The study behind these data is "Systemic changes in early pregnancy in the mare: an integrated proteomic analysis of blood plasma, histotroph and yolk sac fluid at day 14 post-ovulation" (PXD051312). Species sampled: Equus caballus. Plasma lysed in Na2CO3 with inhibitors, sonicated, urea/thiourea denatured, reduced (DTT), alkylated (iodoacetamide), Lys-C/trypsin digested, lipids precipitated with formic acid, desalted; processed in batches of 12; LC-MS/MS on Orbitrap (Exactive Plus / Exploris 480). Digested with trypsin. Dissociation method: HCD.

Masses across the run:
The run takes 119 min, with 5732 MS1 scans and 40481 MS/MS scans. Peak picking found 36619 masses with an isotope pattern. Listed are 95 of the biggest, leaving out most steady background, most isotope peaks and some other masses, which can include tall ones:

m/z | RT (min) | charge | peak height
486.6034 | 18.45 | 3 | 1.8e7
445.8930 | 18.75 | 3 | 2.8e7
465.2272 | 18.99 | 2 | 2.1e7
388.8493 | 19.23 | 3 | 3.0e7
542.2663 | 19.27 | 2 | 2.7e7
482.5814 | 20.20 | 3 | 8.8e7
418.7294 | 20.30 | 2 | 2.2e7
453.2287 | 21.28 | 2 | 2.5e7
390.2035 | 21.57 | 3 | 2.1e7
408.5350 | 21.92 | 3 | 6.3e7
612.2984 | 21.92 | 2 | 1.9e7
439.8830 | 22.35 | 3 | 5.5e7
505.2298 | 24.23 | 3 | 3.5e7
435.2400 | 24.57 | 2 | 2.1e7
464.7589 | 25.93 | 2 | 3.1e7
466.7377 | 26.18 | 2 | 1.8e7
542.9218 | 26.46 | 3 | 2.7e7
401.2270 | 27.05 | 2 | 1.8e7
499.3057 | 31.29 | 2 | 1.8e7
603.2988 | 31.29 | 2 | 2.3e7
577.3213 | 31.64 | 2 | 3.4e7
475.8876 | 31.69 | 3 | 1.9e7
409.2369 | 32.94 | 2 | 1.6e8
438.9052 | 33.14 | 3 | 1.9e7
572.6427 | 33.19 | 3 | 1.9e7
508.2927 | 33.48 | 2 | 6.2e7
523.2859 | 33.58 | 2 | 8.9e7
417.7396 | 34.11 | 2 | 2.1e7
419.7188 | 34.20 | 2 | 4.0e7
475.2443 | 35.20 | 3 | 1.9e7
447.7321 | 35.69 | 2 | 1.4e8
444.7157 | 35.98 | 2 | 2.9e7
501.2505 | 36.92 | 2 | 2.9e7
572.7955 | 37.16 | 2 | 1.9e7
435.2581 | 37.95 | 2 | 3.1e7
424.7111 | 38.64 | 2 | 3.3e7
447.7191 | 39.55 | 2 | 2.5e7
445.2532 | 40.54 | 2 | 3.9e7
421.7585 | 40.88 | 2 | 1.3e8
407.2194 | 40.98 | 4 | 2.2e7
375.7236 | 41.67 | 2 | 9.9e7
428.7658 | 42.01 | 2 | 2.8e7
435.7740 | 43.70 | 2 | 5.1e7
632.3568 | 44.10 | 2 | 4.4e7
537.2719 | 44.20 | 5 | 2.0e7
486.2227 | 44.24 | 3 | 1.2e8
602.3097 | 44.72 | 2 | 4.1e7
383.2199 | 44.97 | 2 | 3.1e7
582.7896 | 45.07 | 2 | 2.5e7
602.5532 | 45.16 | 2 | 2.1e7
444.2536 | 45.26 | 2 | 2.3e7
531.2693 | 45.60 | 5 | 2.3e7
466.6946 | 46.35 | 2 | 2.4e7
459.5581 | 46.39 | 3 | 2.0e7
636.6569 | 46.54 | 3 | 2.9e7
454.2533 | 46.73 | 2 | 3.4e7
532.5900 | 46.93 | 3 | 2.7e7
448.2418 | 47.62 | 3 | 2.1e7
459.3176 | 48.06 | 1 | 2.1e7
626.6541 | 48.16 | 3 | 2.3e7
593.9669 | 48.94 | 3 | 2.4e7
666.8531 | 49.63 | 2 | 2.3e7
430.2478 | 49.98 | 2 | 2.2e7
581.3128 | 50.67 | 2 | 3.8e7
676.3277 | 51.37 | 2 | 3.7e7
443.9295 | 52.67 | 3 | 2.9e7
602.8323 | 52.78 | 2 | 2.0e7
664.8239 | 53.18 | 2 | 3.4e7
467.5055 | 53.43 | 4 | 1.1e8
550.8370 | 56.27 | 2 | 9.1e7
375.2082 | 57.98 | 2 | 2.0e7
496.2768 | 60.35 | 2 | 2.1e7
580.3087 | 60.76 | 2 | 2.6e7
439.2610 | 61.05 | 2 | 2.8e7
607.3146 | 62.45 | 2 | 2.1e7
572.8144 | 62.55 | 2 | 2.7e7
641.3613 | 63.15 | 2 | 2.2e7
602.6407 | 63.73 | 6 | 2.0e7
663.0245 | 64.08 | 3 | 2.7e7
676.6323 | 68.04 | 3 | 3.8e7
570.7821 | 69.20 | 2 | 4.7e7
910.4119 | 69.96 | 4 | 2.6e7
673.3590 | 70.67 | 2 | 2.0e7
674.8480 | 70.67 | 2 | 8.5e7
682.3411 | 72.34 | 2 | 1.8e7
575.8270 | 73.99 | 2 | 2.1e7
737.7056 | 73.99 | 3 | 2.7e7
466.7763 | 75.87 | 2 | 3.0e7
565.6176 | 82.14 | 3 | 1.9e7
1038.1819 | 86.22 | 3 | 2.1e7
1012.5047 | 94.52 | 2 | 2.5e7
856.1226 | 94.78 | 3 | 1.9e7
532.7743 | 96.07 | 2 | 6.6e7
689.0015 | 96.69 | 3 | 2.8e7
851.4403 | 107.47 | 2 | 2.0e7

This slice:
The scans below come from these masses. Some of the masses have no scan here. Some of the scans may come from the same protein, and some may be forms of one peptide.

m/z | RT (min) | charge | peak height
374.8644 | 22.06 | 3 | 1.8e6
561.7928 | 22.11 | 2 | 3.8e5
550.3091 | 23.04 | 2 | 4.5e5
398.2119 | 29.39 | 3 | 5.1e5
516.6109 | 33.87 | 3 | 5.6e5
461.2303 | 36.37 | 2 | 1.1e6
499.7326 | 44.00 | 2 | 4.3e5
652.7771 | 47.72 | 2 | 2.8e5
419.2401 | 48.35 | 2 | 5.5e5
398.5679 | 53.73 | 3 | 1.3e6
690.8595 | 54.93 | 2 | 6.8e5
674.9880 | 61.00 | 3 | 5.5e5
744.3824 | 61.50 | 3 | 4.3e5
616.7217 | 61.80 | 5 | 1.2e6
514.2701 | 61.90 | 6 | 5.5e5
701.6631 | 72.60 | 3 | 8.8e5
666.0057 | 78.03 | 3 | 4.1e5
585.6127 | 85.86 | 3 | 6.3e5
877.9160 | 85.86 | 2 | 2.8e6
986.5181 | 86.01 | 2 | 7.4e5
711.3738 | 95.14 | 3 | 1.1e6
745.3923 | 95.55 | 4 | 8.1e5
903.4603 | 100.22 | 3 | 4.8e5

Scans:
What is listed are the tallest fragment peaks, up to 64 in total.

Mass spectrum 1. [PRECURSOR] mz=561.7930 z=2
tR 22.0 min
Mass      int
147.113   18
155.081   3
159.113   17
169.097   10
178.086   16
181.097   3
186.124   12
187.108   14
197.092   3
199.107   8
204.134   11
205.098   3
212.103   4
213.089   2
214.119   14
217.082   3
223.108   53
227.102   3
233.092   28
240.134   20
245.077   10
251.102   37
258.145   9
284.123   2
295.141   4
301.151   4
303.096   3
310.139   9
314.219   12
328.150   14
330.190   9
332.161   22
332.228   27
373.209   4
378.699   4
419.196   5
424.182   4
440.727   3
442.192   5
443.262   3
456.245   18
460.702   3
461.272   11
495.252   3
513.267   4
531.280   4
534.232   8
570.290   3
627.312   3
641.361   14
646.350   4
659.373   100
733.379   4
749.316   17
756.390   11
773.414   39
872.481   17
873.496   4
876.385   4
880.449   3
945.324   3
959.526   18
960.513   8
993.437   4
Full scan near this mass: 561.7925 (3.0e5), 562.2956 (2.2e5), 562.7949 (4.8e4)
Fragment assignments: 147.113 (y1 +K); 204.134 (y2 +G); 332.228 (y3 +K); 461.272 (y4 +E); 659.373 (y6 +PT); 330.190 (y6^2); 773.414 (y7 +N); 872.481 (y8 +V); 959.526 (y9 +S); 251.102 (b2 +YS); 186.124 (y2-H2O); 187.108 (y2-NH3); 314.219 (y3-H2O); 443.262 (y4-H2O); 641.361 (y6-H2O); 756.390 (y7-NH3); 378.699 (y7-NH3^2); 233.092 (b2-H2O); 332.161 (b3-H2O); 223.108 (a2); 181.097 (internal PT-H2O); 199.107 (internal PT); 212.103 (internal NP); 214.119 (internal VN); 240.134 (internal EK-H2O); 258.145 (internal EK); 301.151 (internal SVN); 310.139 (internal PTE-H2O); 328.150 (internal PTE); 442.192 (internal NPTE); 456.245 (internal PTEK); 513.267 (internal PTEKG)
Putative peptide: YSVNPTEKGK
Confidence: confident
Other contenders: none in contention

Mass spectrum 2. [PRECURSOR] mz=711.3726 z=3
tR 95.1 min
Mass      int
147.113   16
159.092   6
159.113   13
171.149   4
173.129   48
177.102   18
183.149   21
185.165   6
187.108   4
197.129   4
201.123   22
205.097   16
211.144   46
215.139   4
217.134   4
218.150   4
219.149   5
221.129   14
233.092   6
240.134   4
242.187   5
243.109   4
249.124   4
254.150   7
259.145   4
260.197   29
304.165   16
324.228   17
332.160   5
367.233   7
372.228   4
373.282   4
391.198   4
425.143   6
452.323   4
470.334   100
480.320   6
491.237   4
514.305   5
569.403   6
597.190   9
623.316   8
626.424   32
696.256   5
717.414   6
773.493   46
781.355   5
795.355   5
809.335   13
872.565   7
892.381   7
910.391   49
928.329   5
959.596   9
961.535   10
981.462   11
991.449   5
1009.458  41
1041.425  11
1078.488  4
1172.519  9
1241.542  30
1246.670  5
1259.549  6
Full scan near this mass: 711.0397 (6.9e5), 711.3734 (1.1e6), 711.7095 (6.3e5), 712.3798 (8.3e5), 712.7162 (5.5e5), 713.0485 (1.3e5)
Fragment assignments: 147.113 (y1 +K); 260.197 (y2 +I); 373.282 (y3 +L); 470.334 (y4 +P); 569.403 (y5 +V); 626.424 (y6 +G); 773.493 (y7 +F); 872.565 (y8 +V); 959.596 (y9 +S); 201.123 (b2 +TV); 623.316 (b6); 910.391 (b9 +GDD); 1009.458 (b10 +V); 1172.519 (b11 +Y); 1259.549 (b12 +S); 242.187 (y2-H2O); 452.323 (y4-H2O); 892.381 (b9-H2O); 991.449 (b10-H2O); 1241.542 (b12-H2O); 173.129 (a2); 981.462 (a10); 159.113 (internal SV-CO); 177.102 (internal FG-CO); 183.149 (internal PL-CO); 187.108 (internal SV); 197.129 (internal VP); 205.097 (internal FG); 211.144 (internal PL); 254.150 (internal GVP); 304.165 (internal VFG); 324.228 (internal PLI); 367.233 (internal GVPL); 391.198 (internal SVFG); 425.143 (internal DHGD)
Putative peptide: TVIGDHGDDVYSVFGVPLIK isolated at M+1
Confidence: confident
Other contenders: none in contention

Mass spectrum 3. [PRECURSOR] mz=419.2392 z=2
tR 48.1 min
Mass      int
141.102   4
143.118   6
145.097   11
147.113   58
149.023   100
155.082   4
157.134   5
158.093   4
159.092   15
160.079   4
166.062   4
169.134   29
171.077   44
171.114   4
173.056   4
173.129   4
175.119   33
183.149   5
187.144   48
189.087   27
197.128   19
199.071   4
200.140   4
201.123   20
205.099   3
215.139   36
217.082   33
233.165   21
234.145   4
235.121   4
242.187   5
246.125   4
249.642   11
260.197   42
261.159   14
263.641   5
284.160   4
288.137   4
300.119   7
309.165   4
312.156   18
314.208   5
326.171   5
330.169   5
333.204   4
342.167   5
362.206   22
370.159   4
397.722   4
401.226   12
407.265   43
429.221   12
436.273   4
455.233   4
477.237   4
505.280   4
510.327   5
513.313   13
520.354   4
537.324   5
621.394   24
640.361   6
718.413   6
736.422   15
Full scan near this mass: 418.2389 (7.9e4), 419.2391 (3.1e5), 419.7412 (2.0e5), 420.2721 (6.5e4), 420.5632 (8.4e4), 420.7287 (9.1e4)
Fragment assignments: 147.113 (y1 +K); 260.197 (y2 +L); 407.265 (y3 +F); 520.354 (y4 +I); 621.394 (y5 +T); 736.422 (y6 +D); 217.082 (b2 +TD); 242.187 (y2-H2O); 718.413 (y6-H2O); 199.071 (b2-H2O); 300.119 (b3-H2O); 189.087 (a2); 312.156 (internal DTI-H2O); 330.169 (internal DTI); 362.206 (internal TIF); 477.237 (internal DTIF)
Putative peptide: TDTIFLK
Confidence: confident
Other contenders: none in contention

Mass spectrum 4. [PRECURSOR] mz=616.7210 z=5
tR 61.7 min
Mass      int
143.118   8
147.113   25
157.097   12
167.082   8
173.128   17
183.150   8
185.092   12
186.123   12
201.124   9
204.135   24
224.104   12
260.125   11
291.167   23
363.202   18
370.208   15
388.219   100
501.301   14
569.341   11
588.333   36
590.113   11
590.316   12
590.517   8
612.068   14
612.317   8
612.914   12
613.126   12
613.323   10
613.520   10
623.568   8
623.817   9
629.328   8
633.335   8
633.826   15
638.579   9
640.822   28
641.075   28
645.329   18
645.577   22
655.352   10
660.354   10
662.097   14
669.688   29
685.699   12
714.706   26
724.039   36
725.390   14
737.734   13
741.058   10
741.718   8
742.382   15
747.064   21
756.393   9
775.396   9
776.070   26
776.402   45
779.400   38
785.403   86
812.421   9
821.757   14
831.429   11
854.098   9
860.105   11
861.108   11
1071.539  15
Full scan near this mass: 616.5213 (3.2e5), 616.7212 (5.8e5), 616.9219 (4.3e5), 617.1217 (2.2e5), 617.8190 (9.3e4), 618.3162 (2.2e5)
Fragment assignments: 147.113 (y1 +K); 204.135 (y2 +G); 291.167 (y3 +S); 388.219 (y4 +P); 501.301 (y5 +L); 588.333 (y6 +S); 725.390 (y7 +H); 363.202 (y7^2); 812.421 (y8 +S); 756.393 (y13^2); 655.352 (b7); 742.382 (b8 +S); 1071.539 (b11 +ITD); 669.688 (b18^3); 724.039 (b19^3 +Y); 785.403 (b21^3 +PS); 860.105 (b23^3 +HS); 186.123 (y2-H2O); 370.208 (y4-H2O); 612.914 (prec-H2O^5); 613.126 (prec-NH3^5); 157.097 (internal GV); 167.082 (internal PS-H2O); 173.128 (internal SI-CO); 185.092 (internal PS); 201.124 (internal SI); 613.323 (prec-NH3^5 iso1); 613.520 (prec-NH3^5 iso2)
Putative peptide: DGIRGGVSITDRPSRYIYYPSHSLPSGK isolated at M+1
Confidence: confident
Other contenders: none in contention

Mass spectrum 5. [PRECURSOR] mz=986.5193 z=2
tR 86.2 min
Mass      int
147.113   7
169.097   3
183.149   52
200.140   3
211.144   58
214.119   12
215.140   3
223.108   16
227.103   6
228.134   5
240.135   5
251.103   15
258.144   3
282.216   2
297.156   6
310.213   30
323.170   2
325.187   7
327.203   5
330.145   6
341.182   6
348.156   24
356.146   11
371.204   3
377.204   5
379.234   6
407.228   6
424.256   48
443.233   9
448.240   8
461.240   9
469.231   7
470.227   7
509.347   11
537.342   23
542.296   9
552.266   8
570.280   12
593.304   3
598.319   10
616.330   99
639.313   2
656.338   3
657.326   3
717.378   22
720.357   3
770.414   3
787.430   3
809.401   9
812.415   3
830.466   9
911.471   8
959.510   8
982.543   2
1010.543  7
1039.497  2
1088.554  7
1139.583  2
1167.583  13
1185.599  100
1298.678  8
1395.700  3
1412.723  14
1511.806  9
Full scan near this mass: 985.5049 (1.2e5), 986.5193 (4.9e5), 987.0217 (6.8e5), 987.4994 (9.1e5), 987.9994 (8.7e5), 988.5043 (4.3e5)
Fragment assignments: 147.113 (y1 +K); 377.204 (y3 +TE); 448.240 (y4 +A); 616.330 (y6 +PA); 717.378 (y7 +T); 830.466 (y8 +L); 959.510 (y9 +E); 1088.554 (y10 +E); 1185.599 (y11 +P); 593.304 (y11^2); 1298.678 (y12 +I); 1412.723 (y13 +N); 1511.806 (y14 +V); 251.103 (b2 +SY); 348.156 (b3 +P); 461.240 (b4 +I); 787.430 (b7 +VNI); 258.144 (y2-H2O); 598.319 (y6-H2O); 1167.583 (y11-H2O); 1395.700 (y13-NH3); 330.145 (b3-H2O); 443.233 (b4-H2O); 542.296 (b5-H2O); 656.338 (b6-H2O); 657.326 (b6-NH3); 770.414 (b7-NH3); 223.108 (a2); 169.097 (internal PA); 183.149 (internal PI-CO); 200.140 (internal NI-CO); 211.144 (internal PI); 214.119 (internal VN); 215.140 (internal LT); 227.103 (internal PE); 228.134 (internal NI); 240.135 (internal PAA); 310.213 (internal PIV); 325.187 (internal NIP); 327.203 (internal IVN); 341.182 (internal TPAA); 356.146 (internal PEE); 424.256 (internal PIVN); 469.231 (internal IPEE); 470.227 (internal PAATE); 537.342 (internal PIVNI); 570.280 (internal PEELT)
Putative peptide: SYPIVNIPEELTPAATEK
Confidence: confident
Other contenders: none in contention

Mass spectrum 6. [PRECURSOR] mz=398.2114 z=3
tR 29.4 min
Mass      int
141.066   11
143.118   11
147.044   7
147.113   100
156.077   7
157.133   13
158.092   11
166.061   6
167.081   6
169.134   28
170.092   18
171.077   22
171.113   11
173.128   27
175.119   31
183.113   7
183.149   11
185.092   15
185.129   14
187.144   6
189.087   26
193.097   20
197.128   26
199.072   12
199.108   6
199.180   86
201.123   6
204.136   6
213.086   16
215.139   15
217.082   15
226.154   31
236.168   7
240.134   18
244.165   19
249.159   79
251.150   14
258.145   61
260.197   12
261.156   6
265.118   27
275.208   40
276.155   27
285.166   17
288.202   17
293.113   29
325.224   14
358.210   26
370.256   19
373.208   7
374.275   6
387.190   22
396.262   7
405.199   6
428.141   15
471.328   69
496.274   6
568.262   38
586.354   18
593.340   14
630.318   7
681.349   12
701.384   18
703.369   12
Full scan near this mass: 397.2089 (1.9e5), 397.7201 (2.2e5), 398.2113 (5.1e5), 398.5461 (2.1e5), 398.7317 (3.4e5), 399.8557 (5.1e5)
Fragment assignments: 147.113 (y1 +K); 275.208 (y2 +K); 374.275 (y3 +V); 471.328 (y4 +P); 236.168 (y4^2); 586.354 (y5 +D); 701.384 (y6 +D); 285.166 (y5-NH3^2); 249.159 (a2); 325.224 (internal PVK)
Putative peptide: YLGGTDDPVKK
Confidence: confident
Other contenders: none in contention

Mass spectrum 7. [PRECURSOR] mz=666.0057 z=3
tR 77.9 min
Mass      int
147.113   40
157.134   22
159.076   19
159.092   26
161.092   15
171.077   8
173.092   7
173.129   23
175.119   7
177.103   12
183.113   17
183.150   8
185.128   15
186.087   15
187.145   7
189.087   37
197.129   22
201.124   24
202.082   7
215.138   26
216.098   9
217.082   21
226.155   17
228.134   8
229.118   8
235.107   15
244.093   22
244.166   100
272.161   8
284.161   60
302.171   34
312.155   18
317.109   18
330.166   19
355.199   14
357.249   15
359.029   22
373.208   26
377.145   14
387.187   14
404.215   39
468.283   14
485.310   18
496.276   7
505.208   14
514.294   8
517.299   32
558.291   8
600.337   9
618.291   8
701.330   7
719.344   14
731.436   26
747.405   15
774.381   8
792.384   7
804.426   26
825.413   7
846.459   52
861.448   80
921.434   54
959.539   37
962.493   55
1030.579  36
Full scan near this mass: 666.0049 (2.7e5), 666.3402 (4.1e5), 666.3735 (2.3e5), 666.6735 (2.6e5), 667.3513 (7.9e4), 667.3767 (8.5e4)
Fragment assignments: 147.113 (y1 +K); 244.166 (y2 +P); 357.249 (y3 +L); 485.310 (y4 +Q); 600.337 (y5 +D); 747.405 (y6 +F); 804.426 (y7 +G); 861.448 (y8 +G); 962.493 (y9 +T); 558.291 (b5); 792.384 (b7 +FS); 921.434 (b8 +E); 226.155 (y2-H2O); 468.283 (y4-NH3); 774.381 (b7-H2O); 216.098 (internal TGG); 272.161 (internal ITG); 312.155 (internal SEI-H2O); 317.109 (internal SND); 330.166 (internal SEI); 377.145 (internal NDF)
Putative peptide: LKSNDFSEITGGFDQLPK
Confidence: confident
Other contenders: none in contention

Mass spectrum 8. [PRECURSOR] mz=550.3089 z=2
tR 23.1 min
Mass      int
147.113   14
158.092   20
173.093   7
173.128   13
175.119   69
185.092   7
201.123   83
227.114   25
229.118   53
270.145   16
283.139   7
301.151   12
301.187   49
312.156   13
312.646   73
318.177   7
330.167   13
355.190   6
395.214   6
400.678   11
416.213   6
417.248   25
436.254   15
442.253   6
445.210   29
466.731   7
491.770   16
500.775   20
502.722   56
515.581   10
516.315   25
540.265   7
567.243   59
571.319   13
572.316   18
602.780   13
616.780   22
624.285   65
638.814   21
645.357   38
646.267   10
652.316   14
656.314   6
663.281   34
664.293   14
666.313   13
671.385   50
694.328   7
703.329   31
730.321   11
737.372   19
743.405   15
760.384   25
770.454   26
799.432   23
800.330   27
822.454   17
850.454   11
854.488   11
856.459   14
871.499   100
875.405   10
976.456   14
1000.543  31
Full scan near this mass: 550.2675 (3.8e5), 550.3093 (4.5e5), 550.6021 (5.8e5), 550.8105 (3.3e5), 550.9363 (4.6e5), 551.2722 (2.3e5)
Fragment assignments: 147.113 (y1 +K); 301.187 (y3 +GP); 416.213 (y4 +D); 572.316 (y5 +R); 671.385 (y6 +V); 770.454 (y7 +V); 871.499 (y8 +T); 436.254 (y8^2); 1000.543 (y9 +E); 500.775 (y9^2); 229.118 (b2 +VE); 330.167 (b3 +T); 799.432 (b7); 856.459 (b8 +G); 491.770 (y9-H2O^2); 312.156 (b3-H2O); 201.123 (a2)
Putative peptide: VETVVRDGPK
Confidence: confident
Other contenders: none in contention
Probable second peptide in the scan: RTHNDIIHNENMR, charge 3, m/z 550.60; its peaks: 175.119 (y1); 395.214 (b3); 624.285 (b5); 737.372 (b6); 850.454 (b7)

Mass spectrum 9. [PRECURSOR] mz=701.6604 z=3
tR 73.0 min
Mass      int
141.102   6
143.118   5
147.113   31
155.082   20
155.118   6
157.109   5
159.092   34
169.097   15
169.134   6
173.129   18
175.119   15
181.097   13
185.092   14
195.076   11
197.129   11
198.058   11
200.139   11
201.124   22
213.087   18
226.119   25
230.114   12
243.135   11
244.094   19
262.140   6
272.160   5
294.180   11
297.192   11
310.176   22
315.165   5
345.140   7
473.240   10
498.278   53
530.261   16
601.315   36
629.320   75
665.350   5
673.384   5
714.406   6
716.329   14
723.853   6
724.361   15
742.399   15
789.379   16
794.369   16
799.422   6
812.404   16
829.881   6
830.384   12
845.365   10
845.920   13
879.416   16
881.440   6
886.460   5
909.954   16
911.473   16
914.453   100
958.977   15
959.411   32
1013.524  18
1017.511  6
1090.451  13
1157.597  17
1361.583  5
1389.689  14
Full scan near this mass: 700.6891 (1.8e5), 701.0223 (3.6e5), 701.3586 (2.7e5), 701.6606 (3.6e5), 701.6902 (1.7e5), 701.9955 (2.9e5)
Fragment assignments: 147.113 (y1 +K); 310.176 (y2 +Y); 473.240 (y3 +Y); 530.261 (y4 +G); 716.329 (y6 +DA); 845.365 (y7 +E); 959.411 (y8 +N); 1090.451 (y9 +M); 1361.583 (y12 +GDV); 498.278 (b5); 629.320 (b6 +M); 315.165 (b6^2); 742.399 (b7 +I); 799.422 (b8 +G); 914.453 (b9 +D); 1013.524 (b10 +V); 714.406 (a7); 886.460 (a9); 244.094 (internal NE)
Putative peptide: RGAVNMIGDVMNEDAGYYK
Confidence: confident
Other contenders: none in contention

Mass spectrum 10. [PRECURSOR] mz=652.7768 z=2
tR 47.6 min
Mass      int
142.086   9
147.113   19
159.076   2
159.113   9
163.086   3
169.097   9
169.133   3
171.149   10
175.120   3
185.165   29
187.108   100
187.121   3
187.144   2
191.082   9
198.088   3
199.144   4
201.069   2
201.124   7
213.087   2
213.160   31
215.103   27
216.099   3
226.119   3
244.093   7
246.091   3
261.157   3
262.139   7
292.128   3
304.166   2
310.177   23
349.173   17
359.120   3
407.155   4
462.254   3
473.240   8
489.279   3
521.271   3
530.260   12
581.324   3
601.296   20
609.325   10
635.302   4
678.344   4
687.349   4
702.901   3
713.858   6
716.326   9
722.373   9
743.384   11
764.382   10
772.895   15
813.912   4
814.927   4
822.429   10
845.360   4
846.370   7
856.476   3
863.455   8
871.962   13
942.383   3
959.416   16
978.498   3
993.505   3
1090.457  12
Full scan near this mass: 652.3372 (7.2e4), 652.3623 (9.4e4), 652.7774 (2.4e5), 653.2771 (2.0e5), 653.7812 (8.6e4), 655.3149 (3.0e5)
Against scan 9, this peptide measures about 798.42 Da lighter. Shared peaks include scan 9's y1, y2, y3, y4, y6, y7, y8 and y9. Moved by the same mass: scan 9's b10 to 215.103 (b2 here).
Fragment assignments: 147.113 (y1 +K); 310.177 (y2 +Y); 473.240 (y3 +Y); 530.260 (y4 +G); 601.296 (y5 +A); 716.326 (y6 +D); 845.360 (y7 +E); 959.416 (y8 +N); 1090.457 (y9 +M); 215.103 (b2 +DV); 942.383 (y8-NH3); 187.108 (a2); 216.099 (internal NE-CO); 244.093 (internal NE); 246.091 (internal MN); 292.128 (internal AGY); 359.120 (internal NED); 407.155 (internal DAGY)
Putative peptide: DVMNEDAGYYK
Confidence: confident
Other contenders: none in contention

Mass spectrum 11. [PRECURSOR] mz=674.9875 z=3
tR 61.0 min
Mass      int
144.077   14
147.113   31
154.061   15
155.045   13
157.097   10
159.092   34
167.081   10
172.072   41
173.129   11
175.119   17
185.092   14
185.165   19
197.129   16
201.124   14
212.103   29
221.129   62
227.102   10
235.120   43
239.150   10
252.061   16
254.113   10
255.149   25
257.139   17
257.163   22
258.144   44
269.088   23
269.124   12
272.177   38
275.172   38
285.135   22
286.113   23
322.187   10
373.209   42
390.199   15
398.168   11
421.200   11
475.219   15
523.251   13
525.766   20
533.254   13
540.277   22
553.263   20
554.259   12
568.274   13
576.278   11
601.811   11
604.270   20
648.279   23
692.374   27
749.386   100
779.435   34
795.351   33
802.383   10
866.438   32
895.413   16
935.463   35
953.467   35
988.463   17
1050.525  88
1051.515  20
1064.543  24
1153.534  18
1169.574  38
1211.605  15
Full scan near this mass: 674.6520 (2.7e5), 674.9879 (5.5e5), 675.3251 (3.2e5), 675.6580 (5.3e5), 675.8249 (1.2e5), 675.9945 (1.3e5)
Fragment assignments: 147.113 (y1 +K); 275.172 (y2 +Q); 390.199 (y3 +D); 553.263 (y4 +Y); 749.386 (y6 +PV); 935.463 (y7 +W); 1169.574 (y9 +PH); 172.072 (b2 +NG); 286.113 (b3 +N); 257.163 (y2-H2O); 258.144 (y2-NH3); 154.061 (b2-H2O); 155.045 (b2-NH3); 269.088 (b3-NH3); 144.077 (a2); 269.124 (internal GNP); 398.168 (internal PNGE); 421.200 (internal PHW); 475.219 (internal PVYD); 568.274 (internal PNGEGL); 159.092 (imm W)
Putative peptide: NGNPNGEGLPHWPVYDQK isolated at M+1
Confidence: confident
Other contenders: none in contention

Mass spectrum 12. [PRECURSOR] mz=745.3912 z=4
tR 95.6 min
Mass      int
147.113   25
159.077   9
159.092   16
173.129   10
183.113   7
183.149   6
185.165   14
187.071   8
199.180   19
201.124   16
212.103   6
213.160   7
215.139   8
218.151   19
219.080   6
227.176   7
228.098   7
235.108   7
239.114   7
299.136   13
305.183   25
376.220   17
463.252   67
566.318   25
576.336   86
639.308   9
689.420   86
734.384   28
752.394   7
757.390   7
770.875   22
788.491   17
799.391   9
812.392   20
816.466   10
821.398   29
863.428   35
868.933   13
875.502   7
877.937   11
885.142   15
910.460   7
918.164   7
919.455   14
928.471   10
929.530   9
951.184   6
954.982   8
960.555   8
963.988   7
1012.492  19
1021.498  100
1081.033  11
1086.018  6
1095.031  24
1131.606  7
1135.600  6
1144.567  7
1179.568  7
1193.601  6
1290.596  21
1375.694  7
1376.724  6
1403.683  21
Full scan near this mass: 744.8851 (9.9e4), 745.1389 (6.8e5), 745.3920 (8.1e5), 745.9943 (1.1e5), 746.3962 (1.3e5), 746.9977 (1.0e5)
Fragment assignments: 147.113 (y1 +K); 218.151 (y2 +A); 305.183 (y3 +S); 376.220 (y4 +A); 463.252 (y5 +S); 576.336 (y6 +I); 689.420 (y7 +I); 788.491 (y8 +V); 201.124 (b2 +IS); 734.384 (b6); 863.428 (b7 +E); 1290.596 (b11); 1403.683 (b12 +L); 770.875 (b13^2 +H); 821.398 (b14^2 +T); 877.937 (b15^2 +L); 928.471 (b16^2 +T); 963.988 (b17^2 +A); 1021.498 (b18^2 +D); 1095.031 (b19^2 +F); 1144.567 (b20^2 +V); 183.113 (b2-H2O); 812.392 (b14-H2O^2); 868.933 (b15-H2O^2); 919.455 (b16-H2O^2); 954.982 (b17-H2O^2); 1012.492 (b18-H2O^2); 1086.018 (b19-H2O^2); 173.129 (a2); 1375.694 (a12); 159.077 (internal SA); 185.165 (internal VI-CO); 187.071 (internal AD); 199.180 (internal II-CO); 212.103 (internal PN); 213.160 (internal VI); 215.139 (internal TL); 227.176 (internal II); 239.114 (internal HT); 299.136 (internal PNS)
Putative peptide: ISYRVDEPNSELHTLTADFVIISASAK isolated at M+2
Confidence: confident
Other contenders: none in contention

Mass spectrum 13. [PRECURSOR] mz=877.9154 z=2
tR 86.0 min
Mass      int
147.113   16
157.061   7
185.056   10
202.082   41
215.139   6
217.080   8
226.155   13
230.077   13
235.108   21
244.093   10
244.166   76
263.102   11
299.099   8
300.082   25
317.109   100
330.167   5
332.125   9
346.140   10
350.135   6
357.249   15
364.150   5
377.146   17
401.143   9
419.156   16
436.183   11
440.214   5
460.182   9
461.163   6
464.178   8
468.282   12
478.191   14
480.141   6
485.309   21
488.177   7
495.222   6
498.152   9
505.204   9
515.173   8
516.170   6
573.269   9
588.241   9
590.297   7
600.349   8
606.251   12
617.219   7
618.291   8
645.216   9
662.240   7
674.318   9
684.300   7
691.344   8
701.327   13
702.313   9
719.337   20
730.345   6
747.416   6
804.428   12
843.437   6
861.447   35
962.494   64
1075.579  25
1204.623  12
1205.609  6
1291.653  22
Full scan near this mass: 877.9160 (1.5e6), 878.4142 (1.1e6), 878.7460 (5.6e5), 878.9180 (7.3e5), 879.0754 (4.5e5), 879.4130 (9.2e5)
Compared with scan 7, the neutral mass is about 241.18 Da lighter. Shared peaks include that scan's y1, y2, y3, y4, y7, y8 and y9. Moved by the same mass: that scan's b5 to 317.109 (b3 here).
Fragment assignments: 147.113 (y1 +K); 244.166 (y2 +P); 357.249 (y3 +L); 485.309 (y4 +Q); 804.428 (y7 +GFD); 861.447 (y8 +G); 962.494 (y9 +T); 1075.579 (y10 +I); 1204.623 (y11 +E); 1291.653 (y12 +S); 202.082 (b2 +SN); 317.109 (b3 +D); 464.178 (b4 +F); 226.155 (y2-H2O); 468.282 (y4-NH3); 843.437 (y8-H2O); 185.056 (b2-NH3); 299.099 (b3-H2O); 300.082 (b3-NH3); 662.240 (b6-H2O); 436.183 (a4); 215.139 (internal IT); 217.080 (internal SE); 230.077 (internal ND); 235.108 (internal FS); 244.093 (internal DQ); 263.102 (internal DF); 330.167 (internal SEI); 332.125 (internal DFS-H2O); 346.140 (internal FSE-H2O); 350.135 (internal DFS); 364.150 (internal FSE); 377.146 (internal NDF)
Putative peptide: SNDFSEITGGFDQLPK
Confidence: confident
Other contenders: none in contention

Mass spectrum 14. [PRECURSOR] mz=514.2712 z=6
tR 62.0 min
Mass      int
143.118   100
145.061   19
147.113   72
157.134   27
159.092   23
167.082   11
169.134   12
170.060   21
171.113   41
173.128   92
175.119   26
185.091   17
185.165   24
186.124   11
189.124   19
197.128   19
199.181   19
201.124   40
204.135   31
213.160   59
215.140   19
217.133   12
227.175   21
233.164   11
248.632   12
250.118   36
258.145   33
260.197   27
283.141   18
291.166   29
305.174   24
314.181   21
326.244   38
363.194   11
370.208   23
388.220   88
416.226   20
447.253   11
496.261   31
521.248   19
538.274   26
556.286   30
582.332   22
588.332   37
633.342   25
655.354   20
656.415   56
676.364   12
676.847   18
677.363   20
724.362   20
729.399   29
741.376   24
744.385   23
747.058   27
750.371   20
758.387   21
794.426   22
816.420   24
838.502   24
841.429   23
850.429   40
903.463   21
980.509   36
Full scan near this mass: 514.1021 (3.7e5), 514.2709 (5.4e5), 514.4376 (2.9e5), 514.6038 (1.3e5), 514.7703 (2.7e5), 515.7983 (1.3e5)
Fragment assignments: 147.113 (y1 +K); 204.135 (y2 +G); 291.166 (y3 +S); 388.220 (y4 +P); 588.332 (y6 +SL); 556.286 (b6); 655.354 (b7 +V); 186.124 (y2-H2O); 370.208 (y4-H2O); 538.274 (b6-H2O); 145.061 (a2); 258.145 (a3)
Putative peptide: DGIRGGVSITDRPSRYIYYPSHSLPSGK isolated at M+2
Confidence: fairly confident
Other contenders: none in contention

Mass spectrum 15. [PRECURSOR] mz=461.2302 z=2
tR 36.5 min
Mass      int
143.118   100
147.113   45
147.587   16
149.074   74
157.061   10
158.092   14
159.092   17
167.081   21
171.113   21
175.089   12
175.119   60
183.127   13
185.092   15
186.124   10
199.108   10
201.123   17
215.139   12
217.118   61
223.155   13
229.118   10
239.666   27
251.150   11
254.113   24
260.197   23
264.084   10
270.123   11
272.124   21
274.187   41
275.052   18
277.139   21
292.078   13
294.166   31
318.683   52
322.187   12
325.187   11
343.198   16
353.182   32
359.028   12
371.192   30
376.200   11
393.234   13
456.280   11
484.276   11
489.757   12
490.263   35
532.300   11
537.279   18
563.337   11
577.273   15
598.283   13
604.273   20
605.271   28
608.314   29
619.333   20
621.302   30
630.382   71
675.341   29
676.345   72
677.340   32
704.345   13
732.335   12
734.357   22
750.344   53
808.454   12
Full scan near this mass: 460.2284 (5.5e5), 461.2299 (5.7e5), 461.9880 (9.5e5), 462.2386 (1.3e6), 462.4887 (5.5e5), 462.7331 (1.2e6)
Fragment assignments: 175.119 (y1 +R); 274.187 (y2 +V); 490.263 (y4 +SE); 621.302 (y5 +M); 750.344 (y6 +E); 171.113 (b2 +GI); 158.092 (y1-NH3); 604.273 (y5-NH3); 732.335 (y6-H2O); 143.118 (a2)
Putative peptide: GIEMSEVR isolated at M+1
Confidence: fairly confident
Other contenders: none in contention

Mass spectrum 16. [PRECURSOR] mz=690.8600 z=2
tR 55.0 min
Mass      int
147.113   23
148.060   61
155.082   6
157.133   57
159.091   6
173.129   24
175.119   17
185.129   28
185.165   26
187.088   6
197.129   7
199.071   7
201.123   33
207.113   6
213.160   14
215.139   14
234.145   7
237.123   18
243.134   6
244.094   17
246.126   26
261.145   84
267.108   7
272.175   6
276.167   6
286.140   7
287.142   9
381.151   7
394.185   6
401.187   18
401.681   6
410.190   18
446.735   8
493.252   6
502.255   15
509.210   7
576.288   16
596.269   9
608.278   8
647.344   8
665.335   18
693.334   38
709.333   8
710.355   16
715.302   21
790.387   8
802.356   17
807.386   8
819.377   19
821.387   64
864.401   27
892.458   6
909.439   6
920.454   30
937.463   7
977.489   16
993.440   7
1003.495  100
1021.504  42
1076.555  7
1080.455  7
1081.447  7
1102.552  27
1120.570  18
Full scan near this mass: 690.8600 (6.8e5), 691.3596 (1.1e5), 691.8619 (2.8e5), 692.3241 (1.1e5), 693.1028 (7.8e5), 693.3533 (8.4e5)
Fragment assignments: 148.060 (y1 +E); 261.145 (y2 +L); 185.129 (b2 +AL); 693.334 (b7); 821.387 (b8 +Q); 920.454 (b9 +V); 1021.504 (b10 +T); 1120.570 (b11 +V); 243.134 (y2-H2O); 1003.495 (b10-H2O); 502.255 (b10-H2O^2); 1102.552 (b11-H2O); 157.133 (a2); 665.335 (a7); 892.458 (a9); 173.129 (internal VT-CO); 185.165 (internal VL-CO); 201.123 (internal VT); 213.160 (internal VL); 244.094 (internal QD); 381.151 (internal DAGH); 394.185 (internal AGHQ)
Putative peptide: ALQDAGHQVTVLE
Confidence: confident
Other contenders: none in contention

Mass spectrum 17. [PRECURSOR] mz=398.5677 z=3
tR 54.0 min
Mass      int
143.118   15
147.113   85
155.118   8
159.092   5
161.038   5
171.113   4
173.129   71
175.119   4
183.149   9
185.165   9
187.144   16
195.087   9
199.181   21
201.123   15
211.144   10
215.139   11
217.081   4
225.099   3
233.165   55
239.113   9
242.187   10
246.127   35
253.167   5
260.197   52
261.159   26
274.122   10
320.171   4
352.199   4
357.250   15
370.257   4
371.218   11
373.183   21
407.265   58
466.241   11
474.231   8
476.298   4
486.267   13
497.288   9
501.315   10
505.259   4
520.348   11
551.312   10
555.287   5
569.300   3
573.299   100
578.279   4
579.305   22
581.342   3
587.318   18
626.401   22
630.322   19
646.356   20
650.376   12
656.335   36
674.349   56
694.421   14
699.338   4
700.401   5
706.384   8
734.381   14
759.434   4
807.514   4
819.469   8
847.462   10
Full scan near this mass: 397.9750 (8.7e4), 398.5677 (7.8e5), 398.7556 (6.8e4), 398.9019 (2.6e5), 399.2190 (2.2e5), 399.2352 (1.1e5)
Against scan 3, this peptide measures about 356.22 Da heavier. The peaks in common include scan 3's y1, y2, y3 and y4. Shifted by that mass: scan 3's b2 to 573.299 (b5 here).
Fragment assignments: 147.113 (y1 +K); 260.197 (y2 +L); 407.265 (y3 +F); 520.348 (y4 +I); 497.288 (y8^2); 201.123 (b2 +SL); 573.299 (b5 +RTD); 674.349 (b6 +T); 242.187 (y2-H2O); 819.469 (y7-H2O); 555.287 (b5-H2O); 656.335 (b6-H2O); 173.129 (a2); 646.356 (a6); 187.144 (internal TI-CO); 215.139 (internal TI); 217.081 (internal TD); 233.165 (internal IF-CO); 261.159 (internal IF); 373.183 (internal RTD); 474.231 (internal RTDT); 486.267 (internal LRTD)
Putative peptide: SLRTDTIFLK
Confidence: confident
Other contenders: none in contention

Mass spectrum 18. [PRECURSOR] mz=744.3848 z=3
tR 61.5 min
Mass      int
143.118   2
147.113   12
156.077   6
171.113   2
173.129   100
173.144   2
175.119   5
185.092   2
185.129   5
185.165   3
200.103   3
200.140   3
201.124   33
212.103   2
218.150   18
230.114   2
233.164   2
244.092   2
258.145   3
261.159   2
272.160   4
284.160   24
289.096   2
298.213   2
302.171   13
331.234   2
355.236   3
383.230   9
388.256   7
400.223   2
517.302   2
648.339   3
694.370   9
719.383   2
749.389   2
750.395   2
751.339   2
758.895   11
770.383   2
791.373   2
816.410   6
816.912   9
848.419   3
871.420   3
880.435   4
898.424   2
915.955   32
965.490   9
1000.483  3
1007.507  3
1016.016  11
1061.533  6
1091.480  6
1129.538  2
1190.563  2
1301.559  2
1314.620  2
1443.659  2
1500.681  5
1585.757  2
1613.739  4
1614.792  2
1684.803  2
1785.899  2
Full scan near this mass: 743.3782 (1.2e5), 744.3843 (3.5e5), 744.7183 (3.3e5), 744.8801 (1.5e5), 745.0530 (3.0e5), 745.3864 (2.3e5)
Fragment assignments: 147.113 (y1 +K); 218.150 (y2 +A); 331.234 (y3 +L); 388.256 (y4 +G); 517.302 (y5 +E); 648.339 (y6 +M); 749.389 (y7 +T); 1061.533 (y10 +PNT); 694.370 (y13^2 +GIR); 758.895 (y14^2 +E); 816.410 (y15^2 +D); 880.435 (y16^2 +Q); 915.955 (y17^2 +A); 965.490 (y18^2 +V); 1016.016 (y19^2 +T); 201.124 (b2 +SI); 302.171 (b3 +T); 1007.507 (b19^2); 200.140 (y2-H2O); 1614.792 (y15-NH3); 284.160 (b3-H2O); 383.230 (b4-H2O); 173.129 (a2); 143.118 (internal VA-CO); 171.113 (internal VA); 185.129 (internal LA); 200.103 (internal AQ); 212.103 (internal PN); 244.092 (internal QD); 272.160 (internal TVA); 400.223 (internal TVAQ); 816.912 (y15^2 iso1)
Putative peptide: SITVAQDEGIRPNTTMEGLAK
Confidence: confident
Other contenders: none in contention

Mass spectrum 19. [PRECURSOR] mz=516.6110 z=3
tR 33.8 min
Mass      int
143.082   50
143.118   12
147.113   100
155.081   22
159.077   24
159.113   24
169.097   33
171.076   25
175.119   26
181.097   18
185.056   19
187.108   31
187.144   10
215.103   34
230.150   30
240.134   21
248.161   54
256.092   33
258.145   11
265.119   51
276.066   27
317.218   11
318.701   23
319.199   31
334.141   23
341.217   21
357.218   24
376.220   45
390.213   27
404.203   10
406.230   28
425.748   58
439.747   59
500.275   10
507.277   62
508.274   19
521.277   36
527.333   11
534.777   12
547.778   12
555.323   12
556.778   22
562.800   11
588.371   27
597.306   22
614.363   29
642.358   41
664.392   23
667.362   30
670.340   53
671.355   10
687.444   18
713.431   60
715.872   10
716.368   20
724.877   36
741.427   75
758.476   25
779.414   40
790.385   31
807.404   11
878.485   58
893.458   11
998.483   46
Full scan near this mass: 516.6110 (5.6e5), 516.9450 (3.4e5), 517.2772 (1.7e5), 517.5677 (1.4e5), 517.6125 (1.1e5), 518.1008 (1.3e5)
Fragment assignments: 147.113 (y1 +K); 248.161 (y2 +T); 319.199 (y3 +A); 406.230 (y4 +S); 507.277 (y5 +T); 670.340 (y6 +Y); 807.404 (y7 +H); 404.203 (y7^2); 667.362 (y12^2); 724.877 (y13^2 +D); 215.103 (b2 +VD); 555.323 (b5 +ALR); 642.358 (b6 +S); 741.427 (b7 +V); 878.485 (b8 +H); 439.747 (b8^2); 521.277 (b9^2 +Y); 230.150 (y2-H2O); 715.872 (y13-H2O^2); 716.368 (y13-NH3^2); 562.800 (b10-H2O^2); 187.108 (a2); 258.145 (a3); 527.333 (a5); 614.363 (a6); 713.431 (a7); 159.077 (internal SA); 265.119 (internal YT)
Putative peptide: VDALRSVHYTSATK
Confidence: confident
Other contenders: none in contention

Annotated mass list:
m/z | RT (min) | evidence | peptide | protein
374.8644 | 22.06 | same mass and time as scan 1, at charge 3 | YSVNPTEKGK | Amine oxidase (F7CWC8)
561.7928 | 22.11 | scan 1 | YSVNPTEKGK | Amine oxidase (F7CWC8)
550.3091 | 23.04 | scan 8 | VETVVRDGPK | Amine oxidase (F7CWC8)
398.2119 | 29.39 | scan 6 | YLGGTDDPVKK | Carboxylic ester hydrolase (A0A9L0RRU9)
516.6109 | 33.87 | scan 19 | VDALRSVHYTSATK | Amine oxidase (F7CWC8)
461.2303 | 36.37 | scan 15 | GIEMSEVR isolated at M+1 | DLD
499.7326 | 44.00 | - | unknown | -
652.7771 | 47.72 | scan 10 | DVMNEDAGYYK | Amine oxidase (F7CWC8)
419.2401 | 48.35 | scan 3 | TDTIFLK | Amine oxidase (F7CWC8)
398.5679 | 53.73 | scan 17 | SLRTDTIFLK | Amine oxidase (F7CWC8)
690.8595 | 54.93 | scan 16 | ALQDAGHQVTVLE | Amine oxidase (F7CWC8)
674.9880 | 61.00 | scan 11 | NGNPNGEGLPHWPVYDQK isolated at M+1 | Carboxylic ester hydrolase (A0A9L0RRU9)
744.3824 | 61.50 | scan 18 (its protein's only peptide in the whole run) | SITVAQDEGIRPNTTMEGLAK | ACAA1 (rests on one peptide)
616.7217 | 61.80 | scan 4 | DGIRGGVSITDRPSRYIYYPSHSLPSGK isolated at M+1 | Amine oxidase (F7CWC8)
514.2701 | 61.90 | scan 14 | DGIRGGVSITDRPSRYIYYPSHSLPSGK isolated at M+2 | Amine oxidase (F7CWC8)
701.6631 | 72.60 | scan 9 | RGAVNMIGDVMNEDAGYYK | Amine oxidase (F7CWC8)
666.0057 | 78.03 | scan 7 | LKSNDFSEITGGFDQLPK | Amine oxidase (F7CWC8)
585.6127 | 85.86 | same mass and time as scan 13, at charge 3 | SNDFSEITGGFDQLPK | Amine oxidase (F7CWC8)
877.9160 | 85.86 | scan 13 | SNDFSEITGGFDQLPK | Amine oxidase (F7CWC8)
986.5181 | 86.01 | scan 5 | SYPIVNIPEELTPAATEK | Carboxylic ester hydrolase (A0A9L0RRU9)
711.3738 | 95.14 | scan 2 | TVIGDHGDDVYSVFGVPLIK isolated at M+1 | Carboxylic ester hydrolase (A0A9L0RRU9)
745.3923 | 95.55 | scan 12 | ISYRVDEPNSELHTLTADFVIISASAK isolated at M+2 | Amine oxidase (F7CWC8)
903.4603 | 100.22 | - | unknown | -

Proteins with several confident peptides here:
- Scans 1, 3, 4, 7, 8, 9, 10, 12, 13, 14, 16, 17 and 19: 12 peptides of Amine oxidase (LOC100147151, F7CWC8). These scans cover residues 75-87, 166-175, 221-239, 244-269, 286-295, 298-324, 340-353 and 366-393 of its 530 residues.
- Scans 2, 5, 6 and 11: 4 peptides of Carboxylic ester hydrolase (LOC106782960, A0A9L0RRU9). These scans cover residues 383-411, 461-480 and 504-521 of its 564 residues.